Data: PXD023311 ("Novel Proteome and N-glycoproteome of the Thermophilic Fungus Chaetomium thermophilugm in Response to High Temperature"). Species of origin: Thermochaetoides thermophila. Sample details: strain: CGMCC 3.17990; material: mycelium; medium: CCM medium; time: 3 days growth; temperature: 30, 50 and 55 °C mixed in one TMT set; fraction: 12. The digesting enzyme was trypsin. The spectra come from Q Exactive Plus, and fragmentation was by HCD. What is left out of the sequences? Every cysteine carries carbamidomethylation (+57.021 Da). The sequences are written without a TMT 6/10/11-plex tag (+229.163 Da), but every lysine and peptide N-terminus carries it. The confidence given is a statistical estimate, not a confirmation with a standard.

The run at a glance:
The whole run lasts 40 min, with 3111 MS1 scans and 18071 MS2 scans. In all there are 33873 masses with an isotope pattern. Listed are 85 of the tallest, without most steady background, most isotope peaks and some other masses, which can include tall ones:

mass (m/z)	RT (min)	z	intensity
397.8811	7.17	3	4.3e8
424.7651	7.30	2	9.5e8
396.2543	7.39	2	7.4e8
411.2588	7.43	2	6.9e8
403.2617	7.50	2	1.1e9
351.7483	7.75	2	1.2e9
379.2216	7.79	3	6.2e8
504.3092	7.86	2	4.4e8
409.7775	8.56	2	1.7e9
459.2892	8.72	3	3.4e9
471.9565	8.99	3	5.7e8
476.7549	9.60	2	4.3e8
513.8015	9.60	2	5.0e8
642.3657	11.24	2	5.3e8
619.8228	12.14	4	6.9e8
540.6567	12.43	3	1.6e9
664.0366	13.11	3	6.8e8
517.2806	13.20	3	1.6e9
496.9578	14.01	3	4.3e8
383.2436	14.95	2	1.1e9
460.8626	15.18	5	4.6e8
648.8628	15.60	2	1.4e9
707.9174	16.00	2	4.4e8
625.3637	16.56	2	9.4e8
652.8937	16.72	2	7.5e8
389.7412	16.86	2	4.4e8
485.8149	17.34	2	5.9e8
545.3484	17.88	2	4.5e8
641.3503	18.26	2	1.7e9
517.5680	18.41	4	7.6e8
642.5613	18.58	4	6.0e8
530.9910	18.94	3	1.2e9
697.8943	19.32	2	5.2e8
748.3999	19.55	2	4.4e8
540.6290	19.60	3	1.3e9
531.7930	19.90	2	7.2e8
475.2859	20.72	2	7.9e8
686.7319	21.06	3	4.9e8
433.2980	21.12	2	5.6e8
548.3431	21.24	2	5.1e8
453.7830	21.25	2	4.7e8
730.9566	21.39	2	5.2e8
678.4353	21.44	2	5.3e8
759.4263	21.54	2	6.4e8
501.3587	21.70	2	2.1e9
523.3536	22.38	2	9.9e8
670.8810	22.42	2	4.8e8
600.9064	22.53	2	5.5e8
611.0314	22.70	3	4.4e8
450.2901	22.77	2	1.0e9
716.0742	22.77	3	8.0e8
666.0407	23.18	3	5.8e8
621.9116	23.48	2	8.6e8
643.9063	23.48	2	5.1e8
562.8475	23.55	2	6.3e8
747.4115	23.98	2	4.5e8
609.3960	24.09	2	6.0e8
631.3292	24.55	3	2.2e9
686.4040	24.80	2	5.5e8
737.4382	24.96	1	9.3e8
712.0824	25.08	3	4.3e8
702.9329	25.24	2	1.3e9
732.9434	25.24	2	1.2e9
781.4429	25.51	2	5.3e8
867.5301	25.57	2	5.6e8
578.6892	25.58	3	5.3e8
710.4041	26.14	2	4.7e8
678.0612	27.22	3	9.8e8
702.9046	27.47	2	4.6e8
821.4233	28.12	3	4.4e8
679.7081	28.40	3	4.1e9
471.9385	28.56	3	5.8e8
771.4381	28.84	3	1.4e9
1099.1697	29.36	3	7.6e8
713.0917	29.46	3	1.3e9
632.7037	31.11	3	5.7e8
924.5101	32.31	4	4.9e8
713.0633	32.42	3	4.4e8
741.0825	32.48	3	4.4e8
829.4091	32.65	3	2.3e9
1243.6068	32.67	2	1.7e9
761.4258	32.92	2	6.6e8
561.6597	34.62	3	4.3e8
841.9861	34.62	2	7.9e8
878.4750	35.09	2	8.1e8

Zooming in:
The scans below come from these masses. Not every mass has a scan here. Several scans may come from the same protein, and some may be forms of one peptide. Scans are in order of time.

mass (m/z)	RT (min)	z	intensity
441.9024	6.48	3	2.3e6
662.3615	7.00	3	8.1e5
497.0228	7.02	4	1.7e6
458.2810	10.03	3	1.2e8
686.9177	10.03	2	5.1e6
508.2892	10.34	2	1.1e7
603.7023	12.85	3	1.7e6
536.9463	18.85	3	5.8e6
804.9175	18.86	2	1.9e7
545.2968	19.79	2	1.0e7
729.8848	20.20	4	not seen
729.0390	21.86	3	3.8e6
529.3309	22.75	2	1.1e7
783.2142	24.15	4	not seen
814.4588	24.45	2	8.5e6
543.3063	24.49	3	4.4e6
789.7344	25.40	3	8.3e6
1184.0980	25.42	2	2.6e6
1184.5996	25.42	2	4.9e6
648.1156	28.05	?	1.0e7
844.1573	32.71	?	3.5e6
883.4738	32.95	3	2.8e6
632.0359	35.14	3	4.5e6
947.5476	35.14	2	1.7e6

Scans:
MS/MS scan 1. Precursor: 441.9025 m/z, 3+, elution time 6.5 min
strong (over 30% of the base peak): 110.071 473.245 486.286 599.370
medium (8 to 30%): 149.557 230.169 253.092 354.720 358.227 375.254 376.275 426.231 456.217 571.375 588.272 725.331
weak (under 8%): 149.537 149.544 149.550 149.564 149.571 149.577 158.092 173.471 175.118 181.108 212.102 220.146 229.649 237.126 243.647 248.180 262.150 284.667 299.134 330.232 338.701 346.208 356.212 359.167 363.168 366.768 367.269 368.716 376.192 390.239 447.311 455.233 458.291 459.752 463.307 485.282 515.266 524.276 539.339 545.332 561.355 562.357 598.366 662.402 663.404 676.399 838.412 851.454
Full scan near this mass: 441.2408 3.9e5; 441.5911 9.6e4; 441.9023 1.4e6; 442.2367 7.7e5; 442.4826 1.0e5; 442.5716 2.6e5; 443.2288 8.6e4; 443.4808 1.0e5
Fragment annotation: 473.245 y(4) | 486.286 b(2) | 110.071 imm. H | 599.370 b(3) | 358.227 b(1) | 588.272 y(5) | 571.375 a(3) | 230.169 intact tag | 426.231 b(5)^2 | 725.331 y(6) | 456.217 y(4)-17 | 253.092 int. HD | 175.118 y(1) | 458.291 a(2) | 368.716 b(4)^2 | 363.168 y(6)^2 | 330.232 a(1) | 376.192 y(3) | 212.102 int. PN | 359.167 y(3)-17 | 455.233 y(4)-18 | 158.092 y(1)-17 | 262.150 y(2) | 237.126 y(4)^2 | 851.454 b(5) | 299.134 int. PNS | 838.412 y(7)
Suggested sequence: QQLHDPNSR
ID confidence: secure, 99%
From: non-specific serine/threonine protein kinase (CTHT_0045140, G0S9A6, Chaetomium thermophilum)

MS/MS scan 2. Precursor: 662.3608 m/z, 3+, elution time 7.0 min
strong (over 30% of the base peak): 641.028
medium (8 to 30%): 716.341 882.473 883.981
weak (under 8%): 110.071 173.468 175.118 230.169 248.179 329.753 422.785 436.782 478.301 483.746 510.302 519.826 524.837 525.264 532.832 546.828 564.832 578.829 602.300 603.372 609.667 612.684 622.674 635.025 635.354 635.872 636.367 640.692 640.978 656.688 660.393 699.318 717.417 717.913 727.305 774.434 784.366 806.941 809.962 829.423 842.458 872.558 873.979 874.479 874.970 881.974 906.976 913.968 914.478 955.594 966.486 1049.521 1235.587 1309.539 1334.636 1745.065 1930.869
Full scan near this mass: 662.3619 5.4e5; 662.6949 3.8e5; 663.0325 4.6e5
Fragment annotation: 641.028 precursor-64^3 | 716.341 y(6) | 829.423 y(7) | 656.688 precursor-17^3 | 578.829 b(6)^2 | 436.782 b(4)^2 | 175.118 y(1) | 966.486 y(8) | 510.302 b(5)^2 | 230.169 intact tag | 872.558 b(4) | 1049.521 y(9)-64 | 602.300 y(5) | 699.318 y(6)-17 | 483.746 y(8)^2 | 1235.587 y(11)-64 | 955.594 b(5)-64 | 110.071 imm. H
Suggested sequence: KVGEM[Oxidation]HINNNAQR
ID confidence: secure, 99%
From: Uncharacterized protein (CTHT_0001800, G0RZ59, Chaetomium thermophilum)

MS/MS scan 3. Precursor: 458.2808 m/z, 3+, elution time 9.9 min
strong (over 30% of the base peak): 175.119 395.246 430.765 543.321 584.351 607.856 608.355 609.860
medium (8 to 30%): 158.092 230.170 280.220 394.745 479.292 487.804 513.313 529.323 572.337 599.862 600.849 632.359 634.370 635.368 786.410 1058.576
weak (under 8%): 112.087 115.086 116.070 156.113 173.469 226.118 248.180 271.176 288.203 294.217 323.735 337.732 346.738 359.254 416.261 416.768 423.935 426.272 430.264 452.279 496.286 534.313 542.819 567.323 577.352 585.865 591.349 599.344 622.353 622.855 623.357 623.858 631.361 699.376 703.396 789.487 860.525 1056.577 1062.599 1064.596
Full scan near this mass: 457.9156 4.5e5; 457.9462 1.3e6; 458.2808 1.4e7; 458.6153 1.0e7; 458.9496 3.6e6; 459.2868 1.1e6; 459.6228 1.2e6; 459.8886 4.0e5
Fragment annotation: 395.246 b(3)^2 | 584.351 y(5) | 430.765 b(4)^2 | 543.321 b(6)^2 | 175.119 y(1) | 230.170 intact tag | 513.313 y(4) | 599.862 b(7)^2 | 786.410 y(7) | 479.292 b(5)^2 | 158.092 y(1)-17 | 452.279 precursor-18^3 | 226.118 int. PQ | 271.176 y(2)-17 | 496.286 y(4)-17 | 294.217 b(1)^2 | 112.087 imm. R-17 | 699.376 y(6) | 567.323 y(5)-17 | 789.487 b(3) | 337.732 b(2)^2 | 288.203 y(2) | 860.525 b(4) | 534.313 b(6)-18^2 | 591.349 b(7)-17^2 | 416.261 y(3)
Suggested sequence: KSDAPQLR
ID confidence: secure, 99%
From: non-specific serine/threonine protein kinase (CTHT_0045140, G0S9A6, Chaetomium thermophilum)

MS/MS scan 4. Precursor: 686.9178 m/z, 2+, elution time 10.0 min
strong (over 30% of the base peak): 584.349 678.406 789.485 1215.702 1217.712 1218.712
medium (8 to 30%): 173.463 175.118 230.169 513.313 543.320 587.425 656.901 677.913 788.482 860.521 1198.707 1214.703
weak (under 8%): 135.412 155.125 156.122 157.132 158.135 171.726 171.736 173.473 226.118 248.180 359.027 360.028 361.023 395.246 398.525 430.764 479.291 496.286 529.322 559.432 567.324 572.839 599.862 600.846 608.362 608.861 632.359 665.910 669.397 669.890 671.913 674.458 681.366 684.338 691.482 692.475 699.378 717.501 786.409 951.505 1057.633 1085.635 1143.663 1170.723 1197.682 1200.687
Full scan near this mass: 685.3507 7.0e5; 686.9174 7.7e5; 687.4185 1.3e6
Same neutral mass as scan 3, at another charge and at about the same time. Recurring here: that scan's b(5)^2, b(6)^2, b(7)^2, y(1), y(4), y(5), y(6) and y(7).
Fragment annotation: 584.349 y(5) | 789.485 b(3) | 678.406 precursor-17^2 | 175.118 y(1) | 1198.707 b(7) | 543.320 b(6)^2 | 230.169 intact tag | 677.913 precursor-18^2 | 860.521 b(4) | 587.425 b(1) | 513.313 y(4) | 786.409 y(7) | 1085.635 b(6) | 599.862 b(7)^2 | 496.286 y(4)-17 | 1170.723 a(7) | 567.324 y(5)-17 | 559.432 a(1) | 699.378 y(6) | 681.366 y(6)-18 | 479.291 b(5)^2 | 430.764 b(4)^2 | 1057.633 a(6) | 226.118 int. PQ | 674.458 b(2)
Suggested sequence: KSDAPQLR
ID confidence: secure, 99%
From: non-specific serine/threonine protein kinase (CTHT_0045140, G0S9A6, Chaetomium thermophilum)

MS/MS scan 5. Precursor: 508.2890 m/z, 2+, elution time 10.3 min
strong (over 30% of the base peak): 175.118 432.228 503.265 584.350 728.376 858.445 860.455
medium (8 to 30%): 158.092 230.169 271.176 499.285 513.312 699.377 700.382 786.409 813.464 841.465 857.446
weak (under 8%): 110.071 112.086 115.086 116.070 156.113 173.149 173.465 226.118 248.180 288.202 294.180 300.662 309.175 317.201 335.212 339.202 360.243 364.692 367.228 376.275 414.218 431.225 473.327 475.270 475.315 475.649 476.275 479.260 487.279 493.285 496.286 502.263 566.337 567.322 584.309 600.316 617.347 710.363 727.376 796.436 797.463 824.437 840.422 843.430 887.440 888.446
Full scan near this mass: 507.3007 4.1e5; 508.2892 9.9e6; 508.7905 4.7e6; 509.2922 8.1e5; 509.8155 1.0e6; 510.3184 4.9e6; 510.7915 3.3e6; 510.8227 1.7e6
Against scan 3, this peptide measures about 357.26 Da lighter. The peaks in common include scan 3's y(1), y(2), y(4), y(5) and y(6). Shifted by that mass: that scan's b(3) to 432.228 (b(2) here), b(4) to 503.265 (b(3) here).
Fragment annotation: 584.350 y(5) | 503.265 b(3) | 432.228 b(2) | 728.376 b(5) | 175.118 y(1) | 230.169 intact tag | 841.465 b(6) | 700.382 a(5) | 513.312 y(4) | 271.176 y(2)-17 | 699.377 y(6) | 499.285 precursor-18^2 | 813.464 a(6) | 158.092 y(1)-17 | 226.118 int. PQ | 496.286 y(4)-17 | 317.201 b(1) | 600.316 b(4) | 288.202 y(2) | 475.270 a(3) | 567.322 y(5)-17 | 710.363 b(5)-18 | 112.086 imm. R-17 | 824.437 b(6)-17 | 414.218 b(2)-18 | 339.202 int. PQL
Suggested sequence: SDAPQLR
ID confidence: secure, 99%
From: non-specific serine/threonine protein kinase (CTHT_0045140, G0S9A6, Chaetomium thermophilum)

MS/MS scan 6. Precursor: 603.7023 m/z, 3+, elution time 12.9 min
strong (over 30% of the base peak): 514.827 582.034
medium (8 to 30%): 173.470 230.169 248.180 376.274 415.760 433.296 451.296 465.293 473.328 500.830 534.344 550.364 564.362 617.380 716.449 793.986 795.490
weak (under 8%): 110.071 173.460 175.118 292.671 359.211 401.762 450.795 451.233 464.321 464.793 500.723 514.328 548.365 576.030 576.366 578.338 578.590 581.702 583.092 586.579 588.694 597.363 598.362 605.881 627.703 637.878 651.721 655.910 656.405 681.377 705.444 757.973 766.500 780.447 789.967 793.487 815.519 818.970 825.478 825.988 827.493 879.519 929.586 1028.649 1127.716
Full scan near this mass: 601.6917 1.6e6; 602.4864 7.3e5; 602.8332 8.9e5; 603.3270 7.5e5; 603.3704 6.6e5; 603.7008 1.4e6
Fragment annotation: 582.034 precursor-64^3 | 514.827 b(5)^2 | 465.293 b(4)^2 | 564.362 b(6)^2 | 617.380 y(4)-64 | 716.449 y(5)-64 | 534.344 y(3) | 230.169 intact tag | 433.296 y(2) | 415.760 b(3)^2 | 376.274 y(1) | 815.519 y(6)-64 | 780.447 y(5) | 1028.649 b(5) | 681.377 y(4) | 637.878 b(7)^2 | 597.363 precursor-18^3 | 1127.716 b(6) | 879.519 y(6) | 359.211 b(1) | 929.586 b(4)
Suggested sequence: EKNVVVM[Oxidation]TGK via the M+1 peak
ID confidence: secure, 99%
From: Thiamine biosynthetic bifunctional enzyme-like protein (CTHT_0024040, G0S545, Chaetomium thermophilum)

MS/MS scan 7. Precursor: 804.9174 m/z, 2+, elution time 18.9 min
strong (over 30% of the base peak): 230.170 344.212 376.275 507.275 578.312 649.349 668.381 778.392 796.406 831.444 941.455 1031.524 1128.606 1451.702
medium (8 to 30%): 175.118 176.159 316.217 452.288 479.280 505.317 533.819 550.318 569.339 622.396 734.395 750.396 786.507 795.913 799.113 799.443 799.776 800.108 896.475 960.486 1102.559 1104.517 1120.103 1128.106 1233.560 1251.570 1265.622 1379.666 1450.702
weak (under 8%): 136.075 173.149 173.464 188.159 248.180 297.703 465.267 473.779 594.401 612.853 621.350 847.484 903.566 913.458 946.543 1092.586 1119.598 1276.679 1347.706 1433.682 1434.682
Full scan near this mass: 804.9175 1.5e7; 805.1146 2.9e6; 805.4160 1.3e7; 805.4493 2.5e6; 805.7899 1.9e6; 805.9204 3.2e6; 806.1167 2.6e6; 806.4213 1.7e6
Fragment annotation: 230.170 intact tag | 778.392 b(5) | 376.275 y(1) | 344.212 b(1) | 578.312 b(3) | 507.275 b(2) | 831.444 y(4) | 941.455 b(6) | 668.381 y(3) | 1031.524 y(6) | 649.349 b(4) | 796.406 precursor-17^2 | 505.317 y(2) | 1102.559 y(7) | 960.486 y(5) | 479.280 a(2) | 1265.622 y(8) | 1104.517 b(7) | 1233.560 b(8) | 316.217 a(1) | 795.913 precursor-18^2 | 750.396 a(5) | 550.318 a(3) | 913.458 a(6) | 136.075 imm. Y | 621.350 a(4)
Suggested sequence: NYAAEYYEK
ID confidence: secure, 99%
From: Uncharacterized protein (CTHT_0033870, G0S5W5, Chaetomium thermophilum)

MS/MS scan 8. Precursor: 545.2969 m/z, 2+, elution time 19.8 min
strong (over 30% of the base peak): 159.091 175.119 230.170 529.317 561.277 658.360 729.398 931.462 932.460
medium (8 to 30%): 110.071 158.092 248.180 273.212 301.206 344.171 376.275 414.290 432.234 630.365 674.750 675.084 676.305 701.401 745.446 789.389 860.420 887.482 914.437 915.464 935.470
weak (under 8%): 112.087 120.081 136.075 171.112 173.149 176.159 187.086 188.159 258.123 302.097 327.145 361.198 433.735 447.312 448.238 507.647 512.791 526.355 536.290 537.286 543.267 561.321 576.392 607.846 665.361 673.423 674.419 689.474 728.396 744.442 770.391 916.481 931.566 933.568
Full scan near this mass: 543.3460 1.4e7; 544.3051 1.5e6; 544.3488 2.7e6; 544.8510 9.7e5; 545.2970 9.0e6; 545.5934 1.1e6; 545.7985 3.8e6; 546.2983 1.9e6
Fragment annotation: 729.398 b(5) | 529.317 b(3) | 561.277 y(4) | 175.119 y(1) | 658.360 b(4) | 159.091 imm. W | 230.170 intact tag | 432.234 y(3) | 344.171 y(2)-17 | 301.206 b(1) | 789.389 y(6) | 158.092 y(1)-17 | 701.401 a(5) | 630.365 a(4) | 676.305 y(5) | 273.212 a(1) | 414.290 b(2) | 536.290 precursor-18^2 | 112.087 imm. R-17 | 361.198 y(2) | 543.267 y(4)-18 | 258.123 int. AW
Suggested sequence: ALDEAWR
ID confidence: secure, 99%
From: NADP-dependent oxidoreductase domain-containing protein (CTHT_0042070, G0SAF3, Chaetomium thermophilum)

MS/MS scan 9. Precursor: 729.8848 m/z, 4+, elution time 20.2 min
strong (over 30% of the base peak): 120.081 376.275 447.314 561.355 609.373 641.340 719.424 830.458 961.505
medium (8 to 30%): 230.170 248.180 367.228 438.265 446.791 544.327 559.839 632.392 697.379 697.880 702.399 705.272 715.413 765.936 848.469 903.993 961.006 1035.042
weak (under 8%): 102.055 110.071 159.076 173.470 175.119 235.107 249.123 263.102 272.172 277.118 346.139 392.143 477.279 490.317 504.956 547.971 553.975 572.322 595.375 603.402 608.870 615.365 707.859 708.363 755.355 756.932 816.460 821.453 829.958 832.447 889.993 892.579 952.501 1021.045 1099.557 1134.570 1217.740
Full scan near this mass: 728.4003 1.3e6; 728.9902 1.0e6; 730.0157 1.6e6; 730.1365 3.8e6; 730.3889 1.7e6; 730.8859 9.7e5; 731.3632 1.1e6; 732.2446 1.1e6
Fragment annotation: 961.505 b(13)^2 | 609.373 b(7)^2 | 561.355 y(3) | 120.081 imm. F | 830.458 b(11)^2 | 719.424 y(5) | 376.275 y(1) | 447.314 y(2) | 641.340 b(13)^3 | 715.413 b(9)^2 | 559.839 b(6)^2 | 632.392 y(4) | 230.170 intact tag | 903.993 b(12)^2 | 438.265 b(2) | 705.272 int. PDTEFD | 446.791 b(4)^2 | 765.936 b(10)^2 | 848.469 y(6) | 544.327 y(3)-17 | 702.399 y(5)-17 | 1035.042 b(14)^2 | 367.228 b(1) | 756.932 b(10)-18^2 | 553.975 b(11)^3 | 1099.557 b(15)^2 | 277.118 int. EF | 263.102 int. FD | 615.365 y(4)-17 | 235.107 int. FD-28 | 952.501 b(13)-18^2 | 1217.740 b(7) | 1134.570 b(16)-17^2 | 102.055 imm. E | 821.453 b(11)-18^2 | 892.579 b(4) | 477.279 b(9)^3 | 249.123 int. EF-28 | 392.143 int. EFD | 110.071 imm. H | 159.076 int. SA
Suggested sequence: HAPKPEVPDTEFDFESANAK
ID confidence: secure, 99%
From: Uncharacterized protein (CTHT_0001800, G0RZ59, Chaetomium thermophilum)

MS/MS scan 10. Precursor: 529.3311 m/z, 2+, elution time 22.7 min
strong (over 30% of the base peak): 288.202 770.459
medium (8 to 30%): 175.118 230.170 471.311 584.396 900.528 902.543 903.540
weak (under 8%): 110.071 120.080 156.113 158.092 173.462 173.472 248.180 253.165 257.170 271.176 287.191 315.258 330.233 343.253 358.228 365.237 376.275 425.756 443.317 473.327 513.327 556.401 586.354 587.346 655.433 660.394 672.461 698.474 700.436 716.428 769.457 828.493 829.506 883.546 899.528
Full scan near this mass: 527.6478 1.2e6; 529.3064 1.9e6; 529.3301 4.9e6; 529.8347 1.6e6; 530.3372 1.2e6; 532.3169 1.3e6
Fragment annotation: 288.202 y(2) | 770.459 b(6) | 175.118 y(1) | 584.396 b(4) | 230.170 intact tag | 471.311 b(3) | 655.433 b(5) | 358.228 b(2) | 271.176 y(2)-17 | 158.092 y(1)-17 | 287.191 b(1) | 330.233 a(2) | 443.317 a(3) | 883.546 b(7) | 556.401 a(4) | 700.436 y(6) | 587.346 y(5)
Suggested sequence: GALLADIR
ID confidence: secure, 99%
From: WH2 domain-containing protein (CTHT_0060040, G0SEX5, Chaetomium thermophilum)

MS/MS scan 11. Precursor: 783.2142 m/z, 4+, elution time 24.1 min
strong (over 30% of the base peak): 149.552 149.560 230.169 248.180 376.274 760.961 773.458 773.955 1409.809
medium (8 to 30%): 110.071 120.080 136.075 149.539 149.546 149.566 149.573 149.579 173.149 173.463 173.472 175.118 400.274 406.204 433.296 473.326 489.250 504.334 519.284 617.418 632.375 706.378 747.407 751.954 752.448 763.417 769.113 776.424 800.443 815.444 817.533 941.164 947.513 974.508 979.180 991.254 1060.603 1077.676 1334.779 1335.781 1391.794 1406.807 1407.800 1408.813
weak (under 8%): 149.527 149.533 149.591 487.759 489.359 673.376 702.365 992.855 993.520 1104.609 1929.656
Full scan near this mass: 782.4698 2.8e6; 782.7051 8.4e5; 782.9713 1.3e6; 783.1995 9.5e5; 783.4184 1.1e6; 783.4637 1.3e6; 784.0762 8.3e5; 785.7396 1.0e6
Fragment annotation: none made
Suggested sequence: not identified

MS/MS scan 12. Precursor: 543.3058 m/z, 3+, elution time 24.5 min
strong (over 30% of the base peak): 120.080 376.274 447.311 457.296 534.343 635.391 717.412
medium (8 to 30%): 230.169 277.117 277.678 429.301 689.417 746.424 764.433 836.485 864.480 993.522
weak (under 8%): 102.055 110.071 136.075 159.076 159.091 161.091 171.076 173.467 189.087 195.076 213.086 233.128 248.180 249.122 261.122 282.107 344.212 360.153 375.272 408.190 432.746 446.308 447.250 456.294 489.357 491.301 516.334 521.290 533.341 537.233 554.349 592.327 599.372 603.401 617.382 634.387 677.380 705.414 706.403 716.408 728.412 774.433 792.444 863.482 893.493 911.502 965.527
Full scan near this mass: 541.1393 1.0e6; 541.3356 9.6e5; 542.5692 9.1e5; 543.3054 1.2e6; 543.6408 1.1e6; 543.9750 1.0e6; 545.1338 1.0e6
Fragment annotation: 717.412 b(5) | 457.296 b(3) | 120.080 imm. F | 534.343 y(3) | 447.311 y(2) | 376.274 y(1) | 635.391 y(4) | 689.417 a(5) | 864.480 b(6) | 764.433 y(5) | 429.301 a(3) | 230.169 intact tag | 746.424 y(5)-18 | 993.522 b(7) | 836.485 a(6) | 277.117 int. FE | 344.212 b(2) | 554.349 b(4) | 911.502 y(6) | 249.122 int. FE-28 | 261.122 int. PY | 893.493 y(6)-18 | 233.128 int. PY-28 | 171.076 int. TS-18 | 102.055 imm. E | 537.233 int. PYFE | 161.091 int. TS-28 | 516.334 y(3)-18 | 965.527 a(7) | 408.190 int. PYF | 189.087 int. TS | 617.382 y(4)-18 | 447.250 y(6)-18^2 | 136.075 imm. Y | 159.076 int. SA
Suggested sequence: GGIPYFETSAK
ID confidence: secure, 99%
From: Rab small monomeric GTPase-like protein (CTHT_0065990, G0SGE1, Chaetomium thermophilum)

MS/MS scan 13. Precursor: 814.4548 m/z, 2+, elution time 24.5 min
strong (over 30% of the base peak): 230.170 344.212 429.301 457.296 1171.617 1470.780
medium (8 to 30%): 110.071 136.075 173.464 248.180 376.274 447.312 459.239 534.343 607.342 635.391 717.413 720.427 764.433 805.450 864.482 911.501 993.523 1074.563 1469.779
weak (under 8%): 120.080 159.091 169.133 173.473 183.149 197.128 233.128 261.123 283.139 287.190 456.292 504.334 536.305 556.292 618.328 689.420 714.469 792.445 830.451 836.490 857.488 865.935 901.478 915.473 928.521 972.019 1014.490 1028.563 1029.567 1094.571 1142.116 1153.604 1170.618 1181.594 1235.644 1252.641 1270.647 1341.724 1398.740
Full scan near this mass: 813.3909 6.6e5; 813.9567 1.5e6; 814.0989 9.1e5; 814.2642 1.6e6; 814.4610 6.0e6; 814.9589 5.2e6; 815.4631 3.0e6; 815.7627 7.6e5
Same neutral mass as scan 12, at another charge and at about the same time. Recurring here: scan 12's b(6), b(7), y(1), y(2), y(3), y(4), y(5) and y(6).
Fragment annotation: 1171.617 y(8) | 457.296 b(3) | 429.301 a(3) | 230.170 intact tag | 344.212 b(2) | 376.274 y(1) | 635.391 y(4) | 911.501 y(6) | 534.343 y(3) | 136.075 imm. Y | 764.433 y(5) | 447.312 y(2) | 993.523 b(7) | 717.413 b(5) | 1074.563 y(7) | 805.450 precursor-18^2 | 864.482 b(6) | 1094.571 b(8) | 1181.594 b(9) | 287.190 b(1) | 689.420 a(5) | 1252.641 b(10) | 1153.604 y(8)-18 | 1341.724 y(10) | 836.490 a(6) | 261.123 int. PY | 120.080 imm. F | 233.128 int. PY-28
Suggested sequence: GGIPYFETSAK
ID confidence: secure, 99%
From: Rab small monomeric GTPase-like protein (CTHT_0065990, G0SGE1, Chaetomium thermophilum)

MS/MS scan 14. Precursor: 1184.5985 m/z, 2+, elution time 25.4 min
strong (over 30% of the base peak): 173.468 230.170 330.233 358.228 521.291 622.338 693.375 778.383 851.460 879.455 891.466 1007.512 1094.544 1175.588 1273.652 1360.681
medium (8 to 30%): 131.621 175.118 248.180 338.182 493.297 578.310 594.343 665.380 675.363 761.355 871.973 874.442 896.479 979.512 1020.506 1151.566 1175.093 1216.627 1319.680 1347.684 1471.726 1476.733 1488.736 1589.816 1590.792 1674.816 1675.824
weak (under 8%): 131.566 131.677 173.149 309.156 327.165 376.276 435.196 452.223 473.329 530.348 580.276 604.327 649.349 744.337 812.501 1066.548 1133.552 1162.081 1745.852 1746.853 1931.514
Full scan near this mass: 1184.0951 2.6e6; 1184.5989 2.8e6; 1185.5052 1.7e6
Fragment annotation: 693.375 b(4) | 358.228 b(1) | 778.383 y(6) | 622.338 b(3) | 230.170 intact tag | 891.466 y(7) | 1007.512 b(6) | 521.291 b(2) | 1175.588 precursor-17^2 | 1360.681 y(12) | 879.455 b(5) | 1273.652 y(11) | 1094.544 b(7) | 330.233 a(1) | 851.460 a(5) | 1216.627 y(10) | 1488.736 y(13) | 493.297 a(2) | 175.118 y(1) | 1151.566 b(8) | 1476.733 b(11) | 1471.726 y(13)-17 | 665.380 a(4) | 761.355 y(6)-17 | 1675.824 y(14) iso1 | 1175.093 precursor-18^2 | 1674.816 y(14) | 1589.816 b(12) | 979.512 a(6) | 1020.506 y(8) | 594.343 a(3) | 675.363 b(4)-18 | 1347.684 b(10) | 338.182 y(2) | 874.442 y(7)-17 | 452.223 y(3) | 1746.853 y(15) iso1 | 580.276 y(4) | 435.196 y(3)-17 | 1745.852 y(15) | 327.165 int. PTQ | 1066.548 a(7) | 309.156 int. PTQ-18 | 604.327 b(3)-18 | 1133.552 b(8)-18
Suggested sequence: QYTAWQSGPVELPTQNYR via the M+1 peak
ID confidence: secure, 99%
From: Uncharacterized protein (CTHT_0065890, G0SGD1, Chaetomium thermophilum)

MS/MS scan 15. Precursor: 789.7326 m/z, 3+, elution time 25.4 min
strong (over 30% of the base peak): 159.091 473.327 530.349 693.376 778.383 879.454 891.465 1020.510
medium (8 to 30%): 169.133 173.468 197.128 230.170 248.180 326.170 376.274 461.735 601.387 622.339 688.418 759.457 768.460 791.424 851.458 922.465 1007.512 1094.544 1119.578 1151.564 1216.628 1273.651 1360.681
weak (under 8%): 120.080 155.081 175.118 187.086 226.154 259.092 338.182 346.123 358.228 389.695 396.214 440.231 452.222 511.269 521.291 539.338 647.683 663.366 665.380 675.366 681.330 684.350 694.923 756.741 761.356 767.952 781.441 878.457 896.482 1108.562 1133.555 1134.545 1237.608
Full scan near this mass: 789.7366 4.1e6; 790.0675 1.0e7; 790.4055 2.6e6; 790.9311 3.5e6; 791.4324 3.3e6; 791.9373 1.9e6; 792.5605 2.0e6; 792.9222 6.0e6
Fragment annotation: 778.383 y(6) | 693.376 b(4) | 1020.510 y(8) | 879.454 b(5) | 159.091 imm. W | 891.465 y(7) | 1216.628 y(10) | 230.170 intact tag | 622.339 b(3) | 1007.512 b(6) | 1151.564 b(8) | 169.133 int. PV-28 | 1360.681 y(12) | 1094.544 b(7) | 851.458 a(5) | 1273.651 y(11) | 326.170 int. PVE | 197.128 int. PV | 1119.578 y(9) | 521.291 b(2) | 155.081 int. GP | 358.228 b(1) | 681.330 y(5) | 665.380 a(4) | 1133.555 b(8)-18 | 675.366 b(4)-18 | 1134.545 b(8)-17 | 175.118 y(1) | 452.222 y(3) | 761.356 y(6)-17 | 389.695 y(6)^2 | 338.182 y(2)
Suggested sequence: QYTAWQSGPVELPTQNYR
ID confidence: secure, 99%
From: Uncharacterized protein (CTHT_0065890, G0SGD1, Chaetomium thermophilum)

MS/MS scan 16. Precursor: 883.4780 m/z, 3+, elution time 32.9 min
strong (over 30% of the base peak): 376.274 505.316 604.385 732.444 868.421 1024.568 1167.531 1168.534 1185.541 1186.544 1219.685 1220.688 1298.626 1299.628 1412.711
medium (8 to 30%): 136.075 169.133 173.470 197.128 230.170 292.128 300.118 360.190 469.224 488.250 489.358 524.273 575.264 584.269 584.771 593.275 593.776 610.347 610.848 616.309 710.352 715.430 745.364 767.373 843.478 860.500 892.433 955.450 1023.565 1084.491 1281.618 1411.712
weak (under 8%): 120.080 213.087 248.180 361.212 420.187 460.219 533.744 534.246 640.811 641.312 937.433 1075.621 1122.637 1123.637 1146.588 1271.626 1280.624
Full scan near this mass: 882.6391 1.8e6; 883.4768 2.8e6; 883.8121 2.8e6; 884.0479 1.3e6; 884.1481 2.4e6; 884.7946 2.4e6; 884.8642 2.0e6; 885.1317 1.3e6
Fragment annotation: none made
Suggested sequence: no confident match

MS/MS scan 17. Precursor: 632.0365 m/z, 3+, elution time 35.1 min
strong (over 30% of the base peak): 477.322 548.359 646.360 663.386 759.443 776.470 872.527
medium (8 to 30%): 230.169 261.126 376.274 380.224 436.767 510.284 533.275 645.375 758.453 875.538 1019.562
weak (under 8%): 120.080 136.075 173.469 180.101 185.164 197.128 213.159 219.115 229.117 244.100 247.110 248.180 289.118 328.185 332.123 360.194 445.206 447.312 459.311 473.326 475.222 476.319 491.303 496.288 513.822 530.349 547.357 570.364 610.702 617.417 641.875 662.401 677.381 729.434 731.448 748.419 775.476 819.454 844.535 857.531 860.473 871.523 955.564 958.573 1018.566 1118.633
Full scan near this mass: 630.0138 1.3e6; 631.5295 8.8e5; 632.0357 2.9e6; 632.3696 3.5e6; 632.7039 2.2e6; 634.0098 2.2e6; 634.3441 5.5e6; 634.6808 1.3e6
Fragment annotation: 759.443 b(5) | 663.386 y(4) | 646.360 b(4) | 872.527 b(6) | 776.470 y(5) | 548.359 y(3) | 477.322 y(2) | 376.274 y(1) | 1019.562 b(7) | 533.275 b(3) | 875.538 y(6) | 261.126 int. LM[Oxidation] | 230.169 intact tag | 380.224 y(5)-17^2 | 645.375 y(4)-18 | 758.453 y(5)-18 | 731.448 a(5) | 219.115 int. M[Oxidation]V-28 | 360.194 int. LM[Oxidation]V | 1118.633 b(8) | 955.564 b(7)-64 | 958.573 y(7)-64 | 247.110 int. M[Oxidation]V | 530.349 y(3)-18 | 185.164 int. VL-28 | 610.702 precursor-64^3 | 857.531 y(6)-18 | 229.117 int. DL | 475.222 int. M[Oxidation]VLD | 328.185 int. VLD | 459.311 y(2)-18 | 213.159 int. VL | 844.535 a(6)
Suggested sequence: TSDLILM[Oxidation]VLDATK
ID confidence: secure, 99%
From: Putative GTP-binding protein (CTHT_0028660, G0S7S6, Chaetomium thermophilum)

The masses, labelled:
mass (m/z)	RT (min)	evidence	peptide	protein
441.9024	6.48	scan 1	QQLHDPNSR	non-specific serine/threonine protein kinase (G0S9A6)
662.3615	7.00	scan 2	KVGEM[Oxidation]HINNNAQR	Uncharacterized protein (G0RZ59)
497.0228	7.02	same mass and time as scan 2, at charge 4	KVGEM[Oxidation]HINNNAQR	Uncharacterized protein (G0RZ59)
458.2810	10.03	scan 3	KSDAPQLR	non-specific serine/threonine protein kinase (G0S9A6)
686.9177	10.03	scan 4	KSDAPQLR	non-specific serine/threonine protein kinase (G0S9A6)
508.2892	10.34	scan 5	SDAPQLR	non-specific serine/threonine protein kinase (G0S9A6)
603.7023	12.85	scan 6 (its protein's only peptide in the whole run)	EKNVVVM[Oxidation]TGK via the M+1 peak	Thiamine biosynthetic bifunctional enzyme-like protein (G0S545) (rests on one peptide)
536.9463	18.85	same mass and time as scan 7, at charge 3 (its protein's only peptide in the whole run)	NYAAEYYEK	Uncharacterized protein (G0S5W5) (rests on one peptide)
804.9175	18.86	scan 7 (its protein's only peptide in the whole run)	NYAAEYYEK	Uncharacterized protein (G0S5W5) (rests on one peptide)
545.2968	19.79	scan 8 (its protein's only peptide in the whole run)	ALDEAWR	NADP-dependent oxidoreductase domain-containing protein (G0SAF3) (rests on one peptide)
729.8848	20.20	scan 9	HAPKPEVPDTEFDFESANAK	Uncharacterized protein (G0RZ59)
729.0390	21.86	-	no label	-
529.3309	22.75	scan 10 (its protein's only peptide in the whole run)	GALLADIR	WH2 domain-containing protein (G0SEX5) (rests on one peptide)
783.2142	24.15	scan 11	no label	-
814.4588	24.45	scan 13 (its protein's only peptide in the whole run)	GGIPYFETSAK	Rab small monomeric GTPase-like protein (G0SGE1) (rests on one peptide)
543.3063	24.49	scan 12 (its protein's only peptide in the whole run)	GGIPYFETSAK	Rab small monomeric GTPase-like protein (G0SGE1) (rests on one peptide)
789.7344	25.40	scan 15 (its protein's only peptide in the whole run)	QYTAWQSGPVELPTQNYR	Uncharacterized protein (G0SGD1) (rests on one peptide)
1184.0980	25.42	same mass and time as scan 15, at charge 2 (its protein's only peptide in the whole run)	QYTAWQSGPVELPTQNYR	Uncharacterized protein (G0SGD1) (rests on one peptide)
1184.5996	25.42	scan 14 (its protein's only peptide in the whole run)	QYTAWQSGPVELPTQNYR via the M+1 peak	Uncharacterized protein (G0SGD1) (rests on one peptide)
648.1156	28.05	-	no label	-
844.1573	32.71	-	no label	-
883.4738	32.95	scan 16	no label	-
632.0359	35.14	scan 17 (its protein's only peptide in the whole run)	TSDLILM[Oxidation]VLDATK	Putative GTP-binding protein (G0S7S6) (rests on one peptide)
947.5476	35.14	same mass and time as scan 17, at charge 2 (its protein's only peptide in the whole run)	TSDLILM[Oxidation]VLDATK	Putative GTP-binding protein (G0S7S6) (rests on one peptide)

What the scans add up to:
- Scans 1, 3, 4 and 5: 3 peptides of non-specific serine/threonine protein kinase (CTHT_0045140, G0S9A6, Chaetomium thermophilum). These scans cover residues 33-40 and 295-303 of its 444 residues.
- Scans 2 and 9: 2 peptides of Uncharacterized protein (CTHT_0001800, G0RZ59, Chaetomium thermophilum). These scans cover residues 409-421 and 438-457 of its 588 residues.